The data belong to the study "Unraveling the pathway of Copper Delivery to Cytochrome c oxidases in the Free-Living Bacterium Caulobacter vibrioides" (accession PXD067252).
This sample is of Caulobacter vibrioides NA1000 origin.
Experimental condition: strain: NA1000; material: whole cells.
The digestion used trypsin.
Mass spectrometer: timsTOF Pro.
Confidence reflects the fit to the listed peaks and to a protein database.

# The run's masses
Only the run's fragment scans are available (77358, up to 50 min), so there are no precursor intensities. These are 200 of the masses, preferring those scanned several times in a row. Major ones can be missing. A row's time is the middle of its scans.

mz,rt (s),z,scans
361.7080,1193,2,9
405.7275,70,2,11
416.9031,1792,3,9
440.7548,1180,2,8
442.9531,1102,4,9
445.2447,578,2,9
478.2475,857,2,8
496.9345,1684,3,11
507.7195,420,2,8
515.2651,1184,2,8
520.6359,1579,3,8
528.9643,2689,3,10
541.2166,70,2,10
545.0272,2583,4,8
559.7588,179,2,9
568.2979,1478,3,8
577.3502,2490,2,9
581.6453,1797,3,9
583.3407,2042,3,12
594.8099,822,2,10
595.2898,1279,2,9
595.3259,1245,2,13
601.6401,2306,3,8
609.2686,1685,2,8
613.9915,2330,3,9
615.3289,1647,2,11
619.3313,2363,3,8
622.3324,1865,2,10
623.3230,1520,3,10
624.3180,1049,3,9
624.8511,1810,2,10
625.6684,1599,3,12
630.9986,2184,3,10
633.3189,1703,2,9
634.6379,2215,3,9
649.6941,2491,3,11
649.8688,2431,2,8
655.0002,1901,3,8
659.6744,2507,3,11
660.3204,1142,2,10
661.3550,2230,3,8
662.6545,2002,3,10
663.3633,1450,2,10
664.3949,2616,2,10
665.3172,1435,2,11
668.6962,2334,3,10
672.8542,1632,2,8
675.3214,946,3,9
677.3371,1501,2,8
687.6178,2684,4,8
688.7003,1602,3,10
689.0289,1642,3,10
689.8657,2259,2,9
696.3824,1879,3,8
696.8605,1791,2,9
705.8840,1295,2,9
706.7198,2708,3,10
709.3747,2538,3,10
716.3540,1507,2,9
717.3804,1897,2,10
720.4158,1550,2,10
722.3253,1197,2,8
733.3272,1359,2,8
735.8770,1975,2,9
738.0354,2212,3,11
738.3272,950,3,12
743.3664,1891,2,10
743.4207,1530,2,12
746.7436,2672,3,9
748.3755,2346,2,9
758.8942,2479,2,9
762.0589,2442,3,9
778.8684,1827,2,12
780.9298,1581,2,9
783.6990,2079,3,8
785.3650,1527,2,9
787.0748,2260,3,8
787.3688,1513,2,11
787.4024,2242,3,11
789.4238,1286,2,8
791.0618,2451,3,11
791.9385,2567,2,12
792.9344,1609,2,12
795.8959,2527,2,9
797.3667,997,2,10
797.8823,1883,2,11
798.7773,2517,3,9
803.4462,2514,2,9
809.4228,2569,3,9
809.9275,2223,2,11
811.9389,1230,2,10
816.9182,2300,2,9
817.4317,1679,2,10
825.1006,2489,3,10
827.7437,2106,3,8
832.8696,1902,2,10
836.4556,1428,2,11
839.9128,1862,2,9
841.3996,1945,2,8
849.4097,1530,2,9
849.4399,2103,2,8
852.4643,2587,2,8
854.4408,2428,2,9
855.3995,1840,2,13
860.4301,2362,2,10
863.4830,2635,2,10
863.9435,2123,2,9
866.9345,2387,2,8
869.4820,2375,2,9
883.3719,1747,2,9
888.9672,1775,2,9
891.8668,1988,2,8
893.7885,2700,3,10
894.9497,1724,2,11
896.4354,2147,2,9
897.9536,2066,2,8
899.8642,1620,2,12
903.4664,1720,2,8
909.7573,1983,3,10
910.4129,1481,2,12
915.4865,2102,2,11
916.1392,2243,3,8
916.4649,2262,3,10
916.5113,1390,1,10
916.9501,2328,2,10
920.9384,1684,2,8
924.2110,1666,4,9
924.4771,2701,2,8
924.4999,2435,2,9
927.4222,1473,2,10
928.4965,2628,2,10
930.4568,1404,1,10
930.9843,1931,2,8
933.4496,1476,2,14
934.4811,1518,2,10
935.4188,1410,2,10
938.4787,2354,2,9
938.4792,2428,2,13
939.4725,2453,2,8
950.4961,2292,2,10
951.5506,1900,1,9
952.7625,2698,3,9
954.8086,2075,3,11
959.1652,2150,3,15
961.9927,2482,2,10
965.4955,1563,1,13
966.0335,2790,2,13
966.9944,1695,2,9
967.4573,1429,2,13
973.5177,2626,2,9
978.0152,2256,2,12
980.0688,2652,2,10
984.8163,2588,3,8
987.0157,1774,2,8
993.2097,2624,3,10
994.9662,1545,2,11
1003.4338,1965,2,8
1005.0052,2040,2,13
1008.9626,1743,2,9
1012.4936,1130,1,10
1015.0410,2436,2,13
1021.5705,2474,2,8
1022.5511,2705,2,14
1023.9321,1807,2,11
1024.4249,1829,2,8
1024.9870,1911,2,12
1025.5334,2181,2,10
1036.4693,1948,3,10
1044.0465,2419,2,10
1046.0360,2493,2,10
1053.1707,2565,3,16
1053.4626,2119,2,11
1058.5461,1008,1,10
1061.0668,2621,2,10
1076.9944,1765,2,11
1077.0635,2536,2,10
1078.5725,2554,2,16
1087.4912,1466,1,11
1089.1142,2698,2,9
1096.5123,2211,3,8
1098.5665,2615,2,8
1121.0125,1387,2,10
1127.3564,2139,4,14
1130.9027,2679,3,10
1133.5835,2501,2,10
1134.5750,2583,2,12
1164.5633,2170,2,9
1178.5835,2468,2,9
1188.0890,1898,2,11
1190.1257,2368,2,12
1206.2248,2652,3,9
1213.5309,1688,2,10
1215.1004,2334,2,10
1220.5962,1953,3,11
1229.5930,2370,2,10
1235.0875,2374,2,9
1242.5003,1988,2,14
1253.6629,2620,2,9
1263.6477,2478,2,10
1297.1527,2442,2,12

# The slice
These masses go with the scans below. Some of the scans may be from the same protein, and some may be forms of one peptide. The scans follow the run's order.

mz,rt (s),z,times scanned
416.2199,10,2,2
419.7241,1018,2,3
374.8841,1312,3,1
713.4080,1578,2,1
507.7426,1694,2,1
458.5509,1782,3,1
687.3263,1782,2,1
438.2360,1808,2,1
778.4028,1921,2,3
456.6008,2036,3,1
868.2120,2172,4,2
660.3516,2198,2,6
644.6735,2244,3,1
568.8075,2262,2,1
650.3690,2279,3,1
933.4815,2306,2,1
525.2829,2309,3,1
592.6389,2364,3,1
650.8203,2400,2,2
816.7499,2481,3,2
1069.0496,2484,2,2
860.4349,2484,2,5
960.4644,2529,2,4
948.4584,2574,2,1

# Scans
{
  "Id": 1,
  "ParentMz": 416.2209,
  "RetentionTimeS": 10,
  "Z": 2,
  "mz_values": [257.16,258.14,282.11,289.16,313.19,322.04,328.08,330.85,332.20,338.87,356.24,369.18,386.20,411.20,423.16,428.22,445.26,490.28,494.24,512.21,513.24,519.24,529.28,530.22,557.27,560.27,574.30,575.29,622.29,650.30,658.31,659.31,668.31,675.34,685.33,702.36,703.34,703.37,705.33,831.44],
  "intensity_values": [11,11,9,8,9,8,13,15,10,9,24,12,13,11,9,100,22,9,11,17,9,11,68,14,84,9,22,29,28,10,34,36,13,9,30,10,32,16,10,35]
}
Shortlist:
* GVRDEQK: 98%
Source protein: TetR family transcriptional regulator (CCNA_00770, A0A0H3C5I9)
Fragment ions: 519.24 -> y4, 675.34 -> y5, 313.19 -> b3, 428.22 -> b4, 557.27 -> b5, 685.33 -> b6, 258.14 -> y2-NH3, 386.20 -> y3-H2O, 658.31 -> y5-NH3, 411.20 -> b4-NH3, 668.31 -> b6-NH3, 529.28 -> a5

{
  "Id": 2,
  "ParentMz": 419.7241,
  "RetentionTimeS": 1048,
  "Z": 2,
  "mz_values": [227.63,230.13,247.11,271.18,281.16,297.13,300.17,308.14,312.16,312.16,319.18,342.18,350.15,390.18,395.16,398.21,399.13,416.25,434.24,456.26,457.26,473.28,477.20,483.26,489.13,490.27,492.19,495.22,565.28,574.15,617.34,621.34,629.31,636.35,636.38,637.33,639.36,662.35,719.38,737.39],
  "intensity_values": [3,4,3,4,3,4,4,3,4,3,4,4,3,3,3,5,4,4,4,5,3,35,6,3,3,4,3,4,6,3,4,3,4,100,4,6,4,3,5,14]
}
Shortlist:
* TTYGQIR: 98%
Source protein: 3-methylmercaptopropionyl-CoA ligase (CCNA_00970, A0A0H3C895)
Fragment ions: 416.25 -> y3, 473.28 -> y4, 636.35 -> y5, 737.39 -> y6, 271.18 -> y2-NH3, 456.26 -> y4-NH3, 719.38 -> y6-H2O

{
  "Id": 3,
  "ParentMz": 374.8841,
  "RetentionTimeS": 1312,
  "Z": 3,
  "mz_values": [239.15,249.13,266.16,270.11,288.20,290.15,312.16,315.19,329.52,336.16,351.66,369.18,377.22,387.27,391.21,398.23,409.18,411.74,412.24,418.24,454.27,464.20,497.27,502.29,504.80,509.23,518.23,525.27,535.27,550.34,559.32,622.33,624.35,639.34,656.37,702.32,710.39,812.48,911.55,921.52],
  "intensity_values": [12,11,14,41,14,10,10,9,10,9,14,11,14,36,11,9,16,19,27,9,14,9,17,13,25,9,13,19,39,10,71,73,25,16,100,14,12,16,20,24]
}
Shortlist:
* NPVRPGDVIR: 99%
Source protein: 3-hydroxyacyl-[acyl-carrier-protein] dehydratase FabZ (fabZ, B8GWR2)
Fragment ions: 288.20 -> y2, 387.27 -> y3, 502.29 -> y4, 559.32 -> y5, 656.37 -> y6, 812.48 -> y7, 911.55 -> y8, 504.80 -> y9 2+, 639.34 -> y6-NH3, 398.23 -> y7-NH3 2+, 270.11 -> internal PGD, 622.33 -> internal PVRPGD

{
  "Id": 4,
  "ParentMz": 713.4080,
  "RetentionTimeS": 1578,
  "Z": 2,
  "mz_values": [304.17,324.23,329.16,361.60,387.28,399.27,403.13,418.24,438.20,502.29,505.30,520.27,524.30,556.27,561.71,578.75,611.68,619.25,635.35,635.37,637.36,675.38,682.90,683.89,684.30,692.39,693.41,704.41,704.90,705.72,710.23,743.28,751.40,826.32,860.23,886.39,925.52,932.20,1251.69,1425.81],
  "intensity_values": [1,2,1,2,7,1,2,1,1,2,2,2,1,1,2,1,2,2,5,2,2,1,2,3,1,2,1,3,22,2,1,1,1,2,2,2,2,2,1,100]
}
Shortlist:
* FRNPVRPGDVIR: 90%
Source protein: 3-hydroxyacyl-[acyl-carrier-protein] dehydratase FabZ (fabZ, B8GWR2)
Fragment ions: 502.29 -> y4, 304.17 -> b2, 520.27 -> b9 2+, 1251.69 -> b11

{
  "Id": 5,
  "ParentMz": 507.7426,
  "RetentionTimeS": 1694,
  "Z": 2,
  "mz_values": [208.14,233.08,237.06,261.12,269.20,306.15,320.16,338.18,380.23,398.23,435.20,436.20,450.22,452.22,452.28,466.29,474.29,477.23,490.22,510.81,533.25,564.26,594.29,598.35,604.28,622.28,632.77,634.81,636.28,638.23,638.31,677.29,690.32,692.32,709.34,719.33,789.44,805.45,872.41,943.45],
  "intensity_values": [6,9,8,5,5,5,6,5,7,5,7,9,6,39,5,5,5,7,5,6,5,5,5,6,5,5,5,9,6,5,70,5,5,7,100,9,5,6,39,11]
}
Shortlist:
* AAYAWNYR: 99%
Source protein: TetR family transcriptional regulator (CCNA_00770, A0A0H3C5I9)
Fragment ions: 338.18 -> y2, 452.22 -> y3, 638.31 -> y4, 709.34 -> y5, 872.41 -> y6, 943.45 -> y7, 306.15 -> b3, 435.20 -> y3-NH3, 692.32 -> y5-NH3

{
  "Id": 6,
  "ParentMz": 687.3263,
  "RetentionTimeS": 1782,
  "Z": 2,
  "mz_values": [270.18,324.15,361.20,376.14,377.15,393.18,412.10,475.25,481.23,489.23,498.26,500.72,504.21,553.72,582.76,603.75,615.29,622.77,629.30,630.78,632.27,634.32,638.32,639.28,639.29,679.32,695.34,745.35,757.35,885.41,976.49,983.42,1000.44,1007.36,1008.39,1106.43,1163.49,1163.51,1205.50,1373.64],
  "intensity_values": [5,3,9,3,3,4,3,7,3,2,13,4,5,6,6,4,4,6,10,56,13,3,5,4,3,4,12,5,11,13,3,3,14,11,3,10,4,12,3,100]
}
Shortlist:
* LPYDQQMHWR: 99%
Source protein: 3-methylmercaptopropionyl-CoA ligase (CCNA_00970, A0A0H3C895)
Fragment ions: 361.20 -> y2, 498.26 -> y3, 629.30 -> y4, 757.35 -> y5, 885.41 -> y6, 1000.44 -> y7, 500.72 -> y7 2+, 1163.51 -> y8, 630.78 -> y9 2+, 489.23 -> b4, 745.35 -> b6, 481.23 -> y3-NH3, 983.42 -> y7-NH3, 1373.64 -> p, 504.21 -> internal PYDQ

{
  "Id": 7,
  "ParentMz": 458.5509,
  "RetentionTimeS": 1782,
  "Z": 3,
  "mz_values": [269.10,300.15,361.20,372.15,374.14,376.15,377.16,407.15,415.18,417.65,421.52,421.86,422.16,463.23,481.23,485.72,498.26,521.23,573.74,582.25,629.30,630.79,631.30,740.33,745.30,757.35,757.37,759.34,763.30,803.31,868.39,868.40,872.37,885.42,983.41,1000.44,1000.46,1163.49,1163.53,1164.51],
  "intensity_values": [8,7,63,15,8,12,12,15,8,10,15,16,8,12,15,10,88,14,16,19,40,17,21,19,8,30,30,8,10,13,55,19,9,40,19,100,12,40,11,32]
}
Same neutral mass as scan 6, at another charge and at about the same time. The peaks in common include scan 6's y2, y3, y4, y5, y6, y7, y8 and y9 2+.
Shortlist:
* LPYDQQMHWR: 99%
Source protein: 3-methylmercaptopropionyl-CoA ligase (CCNA_00970, A0A0H3C895)
Fragment ions: 361.20 -> y2, 498.26 -> y3, 629.30 -> y4, 757.35 -> y5, 885.42 -> y6, 1000.44 -> y7, 1163.49 -> y8, 582.25 -> y8 2+, 630.79 -> y9 2+, 481.23 -> y3-NH3, 740.33 -> y5-NH3, 868.39 -> y6-NH3, 983.41 -> y7-NH3, 573.74 -> y8-NH3 2+, 376.15 -> internal PYD, 407.15 -> internal YDQ

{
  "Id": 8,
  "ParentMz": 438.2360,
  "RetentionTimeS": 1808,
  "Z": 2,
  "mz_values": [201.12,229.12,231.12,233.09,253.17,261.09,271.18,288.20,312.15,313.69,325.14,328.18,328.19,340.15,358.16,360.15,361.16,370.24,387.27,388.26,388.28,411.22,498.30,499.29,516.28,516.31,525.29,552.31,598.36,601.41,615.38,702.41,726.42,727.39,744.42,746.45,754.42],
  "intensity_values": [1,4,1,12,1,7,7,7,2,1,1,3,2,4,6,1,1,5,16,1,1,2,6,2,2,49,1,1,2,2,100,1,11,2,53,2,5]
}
Shortlist:
* MEVEVLR: 99%
Source protein: 3-hydroxyacyl-[acyl-carrier-protein] dehydratase FabZ (fabZ, B8GWR2)
Fragment ions: 288.20 -> y2, 387.27 -> y3, 516.31 -> y4, 615.38 -> y5, 744.42 -> y6, 261.09 -> b2, 271.18 -> y2-NH3, 370.24 -> y3-NH3, 498.30 -> y4-H2O, 499.29 -> y4-NH3, 598.36 -> y5-NH3, 726.42 -> y6-H2O, 727.39 -> y6-NH3, 233.09 -> a2, 340.15 -> internal EVE-H2O, 358.16 -> internal EVE

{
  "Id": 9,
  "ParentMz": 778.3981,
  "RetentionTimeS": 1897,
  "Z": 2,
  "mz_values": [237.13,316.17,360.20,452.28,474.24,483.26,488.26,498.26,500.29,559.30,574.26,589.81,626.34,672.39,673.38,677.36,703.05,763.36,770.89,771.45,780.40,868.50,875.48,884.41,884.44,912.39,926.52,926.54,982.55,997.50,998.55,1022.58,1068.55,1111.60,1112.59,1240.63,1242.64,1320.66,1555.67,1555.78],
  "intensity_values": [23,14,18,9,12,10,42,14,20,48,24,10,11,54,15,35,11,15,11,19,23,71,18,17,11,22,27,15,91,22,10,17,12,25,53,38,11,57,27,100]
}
Shortlist:
* AMLEEGGPVLAQGQR: 99%
Source protein: Epoxide hydrolase (CCNA_03188, A0A0H3CE67)
Fragment ions: 360.20 -> y3, 488.26 -> y4, 559.30 -> y5, 672.39 -> y6, 771.45 -> y7, 868.50 -> y8, 982.55 -> y10, 1111.60 -> y11, 1240.63 -> y12, 677.36 -> y13 2+, 316.17 -> b3, 574.26 -> b5, 884.41 -> b9, 997.50 -> b10, 1068.55 -> b11, 483.26 -> y10-NH3 2+

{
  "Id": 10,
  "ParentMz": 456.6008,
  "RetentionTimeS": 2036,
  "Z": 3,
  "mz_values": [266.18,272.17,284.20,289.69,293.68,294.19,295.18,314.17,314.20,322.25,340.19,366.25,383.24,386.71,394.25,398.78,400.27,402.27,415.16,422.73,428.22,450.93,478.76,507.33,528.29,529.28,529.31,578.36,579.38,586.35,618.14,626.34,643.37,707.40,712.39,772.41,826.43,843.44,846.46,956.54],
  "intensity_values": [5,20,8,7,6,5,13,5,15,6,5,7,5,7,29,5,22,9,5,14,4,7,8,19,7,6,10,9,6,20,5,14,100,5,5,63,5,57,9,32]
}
Shortlist:
* QIAVIAEGWKPR: 99%
Source protein: TetR family transcriptional regulator (CCNA_00770, A0A0H3C5I9)
Fragment ions: 272.17 -> y2, 400.27 -> y3, 586.35 -> y4, 293.68 -> y4 2+, 643.37 -> y5, 772.41 -> y6, 386.71 -> y6 2+, 843.44 -> y7, 956.54 -> y8, 478.76 -> y8 2+, 383.24 -> y3-NH3, 626.34 -> y5-NH3, 826.43 -> y7-NH3, 295.18 -> b3-H2O, 394.25 -> b4-H2O, 507.33 -> b5-H2O, 578.36 -> b6-H2O, 707.40 -> b7-H2O, 450.93 -> p-NH3 3+, 284.20 -> internal IAV

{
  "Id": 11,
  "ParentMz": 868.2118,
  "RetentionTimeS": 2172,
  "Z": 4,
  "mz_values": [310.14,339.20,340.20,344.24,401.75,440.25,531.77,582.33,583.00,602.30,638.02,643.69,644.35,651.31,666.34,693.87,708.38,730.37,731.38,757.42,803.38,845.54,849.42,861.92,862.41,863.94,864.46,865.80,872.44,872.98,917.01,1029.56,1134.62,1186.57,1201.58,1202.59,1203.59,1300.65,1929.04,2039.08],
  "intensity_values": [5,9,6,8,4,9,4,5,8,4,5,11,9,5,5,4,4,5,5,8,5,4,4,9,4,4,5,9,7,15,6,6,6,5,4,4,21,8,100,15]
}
Shortlist:
* LADDGYKLPETPLQPSPPAPKPTLAAADGSQPVK: 60%
Source protein: 3-methylmercaptopropionyl-CoA ligase (CCNA_00970, A0A0H3C895), if the peptide is right
Fragment ions: 730.37 -> y7, 872.44 -> y9, 872.98 -> y18 2+, 582.33 -> y18 3+, 1929.04 -> y20, 643.69 -> y20 3+, 1203.59 -> b11, 602.30 -> b11 2+, 1300.65 -> b12, 864.46 -> y18-NH3 2+, 2039.08 -> y21-H2O, 1186.57 -> b11-NH3, 863.94 -> p-NH3 4+, 339.20 -> internal PLQ, 440.25 -> internal TPLQ

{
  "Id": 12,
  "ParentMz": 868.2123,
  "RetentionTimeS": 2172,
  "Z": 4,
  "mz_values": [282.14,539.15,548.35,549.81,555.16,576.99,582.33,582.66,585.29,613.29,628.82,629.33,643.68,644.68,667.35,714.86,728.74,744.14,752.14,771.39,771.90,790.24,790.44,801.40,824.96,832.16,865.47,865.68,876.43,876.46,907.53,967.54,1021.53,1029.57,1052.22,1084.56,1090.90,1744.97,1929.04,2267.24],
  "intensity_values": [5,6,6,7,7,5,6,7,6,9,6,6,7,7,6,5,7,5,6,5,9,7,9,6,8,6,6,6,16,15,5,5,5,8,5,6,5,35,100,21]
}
Shortlist:
* LADDGYKLPETPLQPSPPAPKPTLAAADGSQPVK: 60%
Source protein: 3-methylmercaptopropionyl-CoA ligase (CCNA_00970, A0A0H3C895), if the peptide is right
Fragment ions: 801.40 -> y8, 1744.97 -> y18, 582.33 -> y18 3+, 1929.04 -> y20, 643.68 -> y20 3+, 2267.24 -> y23, 865.47 -> y26 3+, 876.46 -> b8, 771.39 -> b14 2+, 282.14 -> b3-H2O, 582.66 -> y18 3+ isotope

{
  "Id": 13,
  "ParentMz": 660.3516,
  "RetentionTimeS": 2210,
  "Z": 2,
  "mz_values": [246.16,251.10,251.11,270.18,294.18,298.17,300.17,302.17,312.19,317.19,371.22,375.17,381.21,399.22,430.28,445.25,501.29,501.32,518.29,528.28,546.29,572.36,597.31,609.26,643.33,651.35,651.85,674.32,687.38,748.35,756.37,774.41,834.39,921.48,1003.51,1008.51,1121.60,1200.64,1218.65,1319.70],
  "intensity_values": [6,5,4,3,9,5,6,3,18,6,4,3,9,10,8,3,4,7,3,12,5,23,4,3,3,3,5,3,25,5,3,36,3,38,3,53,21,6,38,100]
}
Shortlist:
* TPLSFSDAALAAR: 99%
Source protein: 3-methylmercaptopropionyl-CoA ligase (CCNA_00970, A0A0H3C895)
Fragment ions: 246.16 -> y2, 317.19 -> y3, 430.28 -> y4, 501.32 -> y5, 572.36 -> y6, 687.38 -> y7, 774.41 -> y8, 921.48 -> y9, 1008.51 -> y10, 1121.60 -> y11, 1218.65 -> y12, 312.19 -> b3, 399.22 -> b4, 546.29 -> b5, 748.35 -> b7, 1003.51 -> b10, 300.17 -> y3-NH3, 1200.64 -> y12-H2O, 294.18 -> b3-H2O, 381.21 -> b4-H2O, 528.28 -> b5-H2O, 518.29 -> a5, 651.35 -> p-H2O 2+, 651.85 -> p-NH3 2+, 1319.70 -> p, 298.17 -> internal PLS

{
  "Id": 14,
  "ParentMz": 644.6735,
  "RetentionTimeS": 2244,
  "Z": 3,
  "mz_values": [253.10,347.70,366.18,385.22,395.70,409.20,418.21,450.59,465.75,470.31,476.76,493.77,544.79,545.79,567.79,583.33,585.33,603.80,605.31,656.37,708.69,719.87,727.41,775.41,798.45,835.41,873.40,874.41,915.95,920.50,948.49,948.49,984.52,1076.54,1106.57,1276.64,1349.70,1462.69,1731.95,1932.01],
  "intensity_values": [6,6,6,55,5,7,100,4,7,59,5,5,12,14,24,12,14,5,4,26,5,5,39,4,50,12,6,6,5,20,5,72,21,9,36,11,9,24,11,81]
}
Shortlist:
* RIDPTHDLWAAADPVVR: 99%
Source protein: 2-polyprenylphenol 6-hydroxylase accessory protein UbiB (ubiB, A0A0H3CCL8)
Fragment ions: 470.31 -> y4, 585.33 -> y5, 656.37 -> y6, 727.41 -> y7, 798.45 -> y8, 984.52 -> y9, 1349.70 -> y12, 385.22 -> b3, 583.33 -> b5, 835.41 -> b7, 418.21 -> b7 2+, 948.49 -> b8, 567.79 -> b9 2+, 1276.64 -> b11, 1462.69 -> b13, 409.20 -> b7-H2O 2+, 465.75 -> b8-H2O 2+, 920.50 -> a8, 1932.01 -> p, 366.18 -> internal HDL

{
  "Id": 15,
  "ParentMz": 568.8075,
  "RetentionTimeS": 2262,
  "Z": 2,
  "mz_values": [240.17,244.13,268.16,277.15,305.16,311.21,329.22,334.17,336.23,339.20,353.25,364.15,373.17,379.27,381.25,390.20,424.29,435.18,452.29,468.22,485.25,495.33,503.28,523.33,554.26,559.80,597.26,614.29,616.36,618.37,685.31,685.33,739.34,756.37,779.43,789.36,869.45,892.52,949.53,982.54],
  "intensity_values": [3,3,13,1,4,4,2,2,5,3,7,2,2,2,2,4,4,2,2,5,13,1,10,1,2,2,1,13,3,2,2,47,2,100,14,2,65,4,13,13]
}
Shortlist:
* GPIIAAEYFR: 99%
Source protein: 3-methylmercaptopropionyl-CoA ligase (CCNA_00970, A0A0H3C895)
Fragment ions: 485.25 -> y3, 614.29 -> y4, 685.33 -> y5, 756.37 -> y6, 869.45 -> y7, 982.54 -> y8, 268.16 -> b3, 381.25 -> b4, 452.29 -> b5, 523.33 -> b6, 305.16 -> y2-NH3, 468.22 -> y3-NH3, 597.26 -> y4-NH3, 739.34 -> y6-NH3, 240.17 -> a3, 353.25 -> a4, 424.29 -> a5, 495.33 -> a6, 559.80 -> p-H2O 2+, 364.15 -> internal AEY, 435.18 -> internal AAEY
Looks chimeric with: SVGLYILNEK [z=2] - 390.20 -> y3, 503.28 -> y4, 616.36 -> y5, 779.43 -> y6, 892.52 -> y7, 949.53 -> y8

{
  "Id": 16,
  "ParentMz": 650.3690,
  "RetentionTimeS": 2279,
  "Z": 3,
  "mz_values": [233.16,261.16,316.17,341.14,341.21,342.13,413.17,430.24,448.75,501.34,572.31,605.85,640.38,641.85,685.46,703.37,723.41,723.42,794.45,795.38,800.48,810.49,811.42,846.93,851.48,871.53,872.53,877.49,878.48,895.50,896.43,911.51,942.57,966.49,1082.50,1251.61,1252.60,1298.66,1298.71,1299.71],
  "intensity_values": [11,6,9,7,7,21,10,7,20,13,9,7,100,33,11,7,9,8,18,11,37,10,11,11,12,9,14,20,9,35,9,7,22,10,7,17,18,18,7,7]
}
Shortlist:
* ARPVVAEATPFAVPITPGR: 90%
Source protein: 3-methylmercaptopropionyl-CoA ligase (CCNA_00970, A0A0H3C895)
Fragment ions: 430.24 -> y4, 640.38 -> y6, 810.49 -> y8, 723.42 -> b7, 794.45 -> b8, 895.50 -> b9, 877.49 -> b9-H2O, 878.48 -> b9-NH3, 316.17 -> internal PFA
Looks chimeric with: QTEAADALLAAVK [z=2] - 501.34 -> y5, 685.46 -> y7, 800.48 -> y8, 871.53 -> y9, 942.57 -> y10

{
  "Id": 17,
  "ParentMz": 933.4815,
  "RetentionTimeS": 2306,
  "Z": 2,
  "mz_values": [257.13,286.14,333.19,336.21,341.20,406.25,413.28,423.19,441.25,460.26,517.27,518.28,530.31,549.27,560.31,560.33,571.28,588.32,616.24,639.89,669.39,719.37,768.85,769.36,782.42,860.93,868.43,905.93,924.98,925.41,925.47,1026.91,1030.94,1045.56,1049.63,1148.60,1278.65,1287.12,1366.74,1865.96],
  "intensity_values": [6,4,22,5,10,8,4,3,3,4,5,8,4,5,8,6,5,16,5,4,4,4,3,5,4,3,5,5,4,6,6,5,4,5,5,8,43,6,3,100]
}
Shortlist:
* ALFGQAPPIHDVATDWK: 90%
Source protein: 3-methylmercaptopropionyl-CoA ligase (CCNA_00970, A0A0H3C895)
Fragment ions: 333.19 -> y2, 549.27 -> y4, 719.37 -> y6, 1278.65 -> y11, 517.27 -> b5, 588.32 -> b6, 782.42 -> b8, 571.28 -> b6-NH3, 924.98 -> p-NH3 2+, 1865.96 -> p, 257.13 -> internal GQA, 286.14 -> internal DVA

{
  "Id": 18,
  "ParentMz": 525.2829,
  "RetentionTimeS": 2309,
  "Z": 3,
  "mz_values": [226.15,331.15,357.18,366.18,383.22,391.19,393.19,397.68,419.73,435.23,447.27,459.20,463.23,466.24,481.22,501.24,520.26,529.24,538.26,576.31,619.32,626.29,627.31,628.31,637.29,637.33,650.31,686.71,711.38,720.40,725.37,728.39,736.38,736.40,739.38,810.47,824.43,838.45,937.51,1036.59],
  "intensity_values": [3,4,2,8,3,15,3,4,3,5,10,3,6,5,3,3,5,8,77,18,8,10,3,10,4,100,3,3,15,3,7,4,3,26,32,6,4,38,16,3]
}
Shortlist:
* LPHVEYVVVFTDR: 99%
Source protein: 3-methylmercaptopropionyl-CoA ligase (CCNA_00970, A0A0H3C895)
Fragment ions: 391.19 -> y3, 538.26 -> y4, 637.33 -> y5, 736.40 -> y6, 447.27 -> b4, 576.31 -> b5, 739.38 -> b6, 838.45 -> b7, 419.73 -> b7 2+, 937.51 -> b8, 1036.59 -> b9, 520.26 -> y4-H2O, 619.32 -> y5-H2O, 711.38 -> a6, 366.18 -> internal HVE, 463.23 -> internal PHVE, 529.24 -> internal HVEY, 626.29 -> internal PHVEY

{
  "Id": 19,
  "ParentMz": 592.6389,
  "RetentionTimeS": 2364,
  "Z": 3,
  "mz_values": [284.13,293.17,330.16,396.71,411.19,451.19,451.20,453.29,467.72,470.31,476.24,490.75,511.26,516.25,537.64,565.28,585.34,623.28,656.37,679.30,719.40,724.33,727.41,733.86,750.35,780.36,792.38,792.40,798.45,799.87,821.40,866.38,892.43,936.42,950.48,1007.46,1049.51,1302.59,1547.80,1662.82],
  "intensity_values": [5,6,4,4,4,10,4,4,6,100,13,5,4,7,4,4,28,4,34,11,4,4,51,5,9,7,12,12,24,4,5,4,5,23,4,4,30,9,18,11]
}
Compared with scan 14, the neutral mass is about 156.10 Da lighter. The peaks in common include scan 14's y4, y5, y6, y7 and y8. Moved by the same mass: scan 14's b7 to 679.30 (b6 here).
Shortlist:
* IDPTHDLWAAADPVVR: 99%
Source protein: 2-polyprenylphenol 6-hydroxylase accessory protein UbiB (ubiB, A0A0H3CCL8)
Fragment ions: 470.31 -> y4, 585.34 -> y5, 293.17 -> y5 2+, 656.37 -> y6, 727.41 -> y7, 798.45 -> y8, 1547.80 -> y14, 1662.82 -> y15, 679.30 -> b6, 1049.51 -> b9, 516.25 -> b9-H2O 2+, 792.40 -> b15-H2O 2+, 750.35 -> internal PTHDLW

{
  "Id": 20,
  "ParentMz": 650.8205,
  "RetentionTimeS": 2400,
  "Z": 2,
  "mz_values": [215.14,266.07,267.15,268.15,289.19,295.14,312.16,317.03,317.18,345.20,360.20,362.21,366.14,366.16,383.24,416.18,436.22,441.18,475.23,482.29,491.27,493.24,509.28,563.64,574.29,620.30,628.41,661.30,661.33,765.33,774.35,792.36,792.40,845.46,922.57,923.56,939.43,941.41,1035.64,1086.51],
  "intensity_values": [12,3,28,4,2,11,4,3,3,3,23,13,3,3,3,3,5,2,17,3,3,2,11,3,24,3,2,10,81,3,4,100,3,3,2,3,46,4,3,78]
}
Shortlist:
* TIFFMSVDNAR: 99%
Source protein: 3-hydroxyacyl-[acyl-carrier-protein] dehydratase FabZ (fabZ, B8GWR2)
Fragment ions: 360.20 -> y3, 475.23 -> y4, 574.29 -> y5, 661.33 -> y6, 792.36 -> y7, 939.43 -> y8, 1086.51 -> y9, 215.14 -> b2, 362.21 -> b3, 509.28 -> b4, 774.35 -> y7-H2O, 491.27 -> b4-H2O, 267.15 -> internal FF-CO, 295.14 -> internal FF

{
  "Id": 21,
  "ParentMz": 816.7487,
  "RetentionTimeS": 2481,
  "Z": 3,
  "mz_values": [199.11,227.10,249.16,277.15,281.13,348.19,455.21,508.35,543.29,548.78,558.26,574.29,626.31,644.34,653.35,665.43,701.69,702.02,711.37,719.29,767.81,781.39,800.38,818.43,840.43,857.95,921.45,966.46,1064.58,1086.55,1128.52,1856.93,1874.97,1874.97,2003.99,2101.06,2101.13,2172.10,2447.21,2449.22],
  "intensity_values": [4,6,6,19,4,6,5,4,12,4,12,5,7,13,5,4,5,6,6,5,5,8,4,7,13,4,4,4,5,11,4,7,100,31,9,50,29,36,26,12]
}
Shortlist:
* IYAPEPVEEVAADAVLHTPEAAR: 90%
Source protein: 3-methylmercaptopropionyl-CoA ligase (CCNA_00970, A0A0H3C895)
Fragment ions: 543.29 -> y5, 644.34 -> y6, 781.39 -> y7, 1064.58 -> y10, 1874.97 -> y18, 2003.99 -> y19, 2101.06 -> y20, 2172.10 -> y21, 1086.55 -> y21 2+, 277.15 -> b2, 348.19 -> b3, 574.29 -> b5, 1856.93 -> y18-H2O, 249.16 -> a2, 199.11 -> internal TP, 227.10 -> internal PE, 455.21 -> internal EPVE

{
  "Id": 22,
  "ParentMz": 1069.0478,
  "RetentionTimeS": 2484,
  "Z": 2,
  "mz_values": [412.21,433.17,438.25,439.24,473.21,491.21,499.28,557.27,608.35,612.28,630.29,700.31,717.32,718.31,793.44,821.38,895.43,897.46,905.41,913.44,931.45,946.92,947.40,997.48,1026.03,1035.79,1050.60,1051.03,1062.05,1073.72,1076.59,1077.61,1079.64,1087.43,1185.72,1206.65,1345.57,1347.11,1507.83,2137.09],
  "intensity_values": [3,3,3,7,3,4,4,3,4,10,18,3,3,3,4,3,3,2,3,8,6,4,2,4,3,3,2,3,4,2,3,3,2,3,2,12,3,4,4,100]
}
Shortlist:
* SGGEWISTIEIENIAVGHPK: 90%
Source protein: 3-methylmercaptopropionyl-CoA ligase (CCNA_00970, A0A0H3C895)
Fragment ions: 438.25 -> y4, 608.35 -> y6, 1077.61 -> y10, 1206.65 -> y11, 1507.83 -> y14, 630.29 -> b6, 717.32 -> b7, 931.45 -> b9, 612.28 -> b6-H2O, 913.44 -> b9-H2O, 2137.09 -> p

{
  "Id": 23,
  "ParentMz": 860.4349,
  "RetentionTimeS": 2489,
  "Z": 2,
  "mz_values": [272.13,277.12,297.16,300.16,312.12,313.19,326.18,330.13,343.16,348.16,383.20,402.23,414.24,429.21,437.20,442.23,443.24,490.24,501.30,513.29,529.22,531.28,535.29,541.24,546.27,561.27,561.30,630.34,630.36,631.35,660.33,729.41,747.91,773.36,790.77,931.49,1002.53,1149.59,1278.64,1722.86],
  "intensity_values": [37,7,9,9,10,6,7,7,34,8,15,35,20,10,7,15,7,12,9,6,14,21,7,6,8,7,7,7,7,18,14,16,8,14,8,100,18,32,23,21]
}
Shortlist:
* VAAEAEFAAMVVETGPK: 99%
Source protein: 3-hydroxyacyl-[acyl-carrier-protein] dehydratase FabZ (fabZ, B8GWR2)
Fragment ions: 402.23 -> y4, 531.28 -> y5, 630.34 -> y6, 729.41 -> y7, 931.49 -> y9, 1002.53 -> y10, 1149.59 -> y11, 1278.64 -> y12, 442.23 -> b5, 277.12 -> internal EF, 343.16 -> internal AAEA

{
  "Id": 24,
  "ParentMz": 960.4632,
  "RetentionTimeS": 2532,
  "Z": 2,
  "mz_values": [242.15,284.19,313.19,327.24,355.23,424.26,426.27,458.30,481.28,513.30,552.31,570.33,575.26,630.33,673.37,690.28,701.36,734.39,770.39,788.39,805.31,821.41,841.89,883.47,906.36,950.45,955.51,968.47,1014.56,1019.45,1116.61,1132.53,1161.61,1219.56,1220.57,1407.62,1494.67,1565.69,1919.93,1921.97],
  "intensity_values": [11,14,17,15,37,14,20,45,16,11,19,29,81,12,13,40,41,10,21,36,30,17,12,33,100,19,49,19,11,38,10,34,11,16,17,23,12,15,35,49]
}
Shortlist:
* AAVLASGMSLITDDPMDGR: 99%
Source protein: 3-methylmercaptopropionyl-CoA ligase (CCNA_00970, A0A0H3C895)
Fragment ions: 575.26 -> y5, 690.28 -> y6, 805.31 -> y7, 906.36 -> y8, 1019.45 -> y9, 1132.53 -> y10, 1219.56 -> y11, 1407.62 -> y13, 1494.67 -> y14, 1565.69 -> y15, 242.15 -> b3, 355.23 -> b4, 426.27 -> b5, 513.30 -> b6, 570.33 -> b7, 701.36 -> b8, 788.39 -> b9, 1014.56 -> b11, 552.31 -> b7-H2O, 770.39 -> b9-H2O, 883.47 -> b10-H2O, 327.24 -> a4, 673.37 -> a8, 1919.93 -> p, 1220.57 -> y11 isotope

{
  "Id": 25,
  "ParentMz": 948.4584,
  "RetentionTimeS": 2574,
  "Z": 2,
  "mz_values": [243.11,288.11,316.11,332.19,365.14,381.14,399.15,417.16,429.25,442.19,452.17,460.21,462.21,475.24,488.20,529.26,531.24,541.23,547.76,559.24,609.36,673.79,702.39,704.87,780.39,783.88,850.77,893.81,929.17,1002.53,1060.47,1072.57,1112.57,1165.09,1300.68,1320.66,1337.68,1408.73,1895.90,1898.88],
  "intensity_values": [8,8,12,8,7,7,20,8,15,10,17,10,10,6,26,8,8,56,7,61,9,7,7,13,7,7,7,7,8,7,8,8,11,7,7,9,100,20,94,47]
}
Shortlist:
* EGETAAPQEFIDYLQGK: 90%
Source protein: 3-methylmercaptopropionyl-CoA ligase (CCNA_00970, A0A0H3C895)
Fragment ions: 332.19 -> y3, 1112.57 -> y9, 1337.68 -> y11, 1408.73 -> y12, 704.87 -> y12 2+, 417.16 -> b4, 488.20 -> b5, 559.24 -> b6, 1060.47 -> b10, 1320.66 -> y11-NH3, 399.15 -> b4-H2O, 541.23 -> b6-H2O, 460.21 -> a5

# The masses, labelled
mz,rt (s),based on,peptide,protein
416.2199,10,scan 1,GVRDEQK,TetR family transcriptional regulator (A0A0H3C5I9)
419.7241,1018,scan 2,TTYGQIR,3-methylmercaptopropionyl-CoA ligase (A0A0H3C895)
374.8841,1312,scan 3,NPVRPGDVIR,fabZ
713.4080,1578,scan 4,FRNPVRPGDVIR,fabZ
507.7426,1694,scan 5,AAYAWNYR,TetR family transcriptional regulator (A0A0H3C5I9)
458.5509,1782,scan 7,LPYDQQMHWR,3-methylmercaptopropionyl-CoA ligase (A0A0H3C895)
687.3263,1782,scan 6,LPYDQQMHWR,3-methylmercaptopropionyl-CoA ligase (A0A0H3C895)
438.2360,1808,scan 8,MEVEVLR,fabZ
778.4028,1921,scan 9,AMLEEGGPVLAQGQR,Epoxide hydrolase (A0A0H3CE67)
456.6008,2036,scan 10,QIAVIAEGWKPR,TetR family transcriptional regulator (A0A0H3C5I9)
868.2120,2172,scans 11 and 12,LADDGYKLPETPLQPSPPAPKPTLAAADGSQPVK (uncertain),"3-methylmercaptopropionyl-CoA ligase (A0A0H3C895), if the peptide is right"
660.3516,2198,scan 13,TPLSFSDAALAAR,3-methylmercaptopropionyl-CoA ligase (A0A0H3C895)
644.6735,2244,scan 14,RIDPTHDLWAAADPVVR,ubiB
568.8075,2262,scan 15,GPIIAAEYFR,3-methylmercaptopropionyl-CoA ligase (A0A0H3C895)
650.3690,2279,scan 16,ARPVVAEATPFAVPITPGR,3-methylmercaptopropionyl-CoA ligase (A0A0H3C895)
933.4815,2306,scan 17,ALFGQAPPIHDVATDWK,3-methylmercaptopropionyl-CoA ligase (A0A0H3C895)
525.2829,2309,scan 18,LPHVEYVVVFTDR,3-methylmercaptopropionyl-CoA ligase (A0A0H3C895)
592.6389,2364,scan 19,IDPTHDLWAAADPVVR,ubiB
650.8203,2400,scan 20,TIFFMSVDNAR,fabZ
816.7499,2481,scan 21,IYAPEPVEEVAADAVLHTPEAAR,3-methylmercaptopropionyl-CoA ligase (A0A0H3C895)
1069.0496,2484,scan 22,SGGEWISTIEIENIAVGHPK,3-methylmercaptopropionyl-CoA ligase (A0A0H3C895)
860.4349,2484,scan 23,VAAEAEFAAMVVETGPK,fabZ
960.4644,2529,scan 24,AAVLASGMSLITDDPMDGR,3-methylmercaptopropionyl-CoA ligase (A0A0H3C895)
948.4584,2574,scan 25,EGETAAPQEFIDYLQGK,3-methylmercaptopropionyl-CoA ligase (A0A0H3C895)

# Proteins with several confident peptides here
- Scans 1, 5 and 10: 3 peptides of TetR family transcriptional regulator (CCNA_00770, A0A0H3C5I9). These scans cover residues 2-8, 163-170 and 191-202 of its 202 residues.
- Scans 2, 6, 7, 13, 15, 16, 17, 18, 21, 22, 24 and 25: 11 peptides of 3-methylmercaptopropionyl-CoA ligase (CCNA_00970, A0A0H3C895). These scans cover residues 40-46, 132-144, 355-364, 400-409, 448-467, 493-509, 576-598, 717-735, 846-875 and 929-947 of its 1006 residues. Scans 11 and 12 may belong here too.
- Scans 3, 4, 8, 20 and 23: 5 peptides of 3-hydroxyacyl-[acyl-carrier-protein] dehydratase FabZ (fabZ, B8GWR2). These scans cover residues 95-124 and 142-158 of its 159 residues.
- Scans 14 and 19: 2 peptides of 2-polyprenylphenol 6-hydroxylase accessory protein UbiB (ubiB, A0A0H3CCL8). These scans cover residues 414-430 of its 502 residues.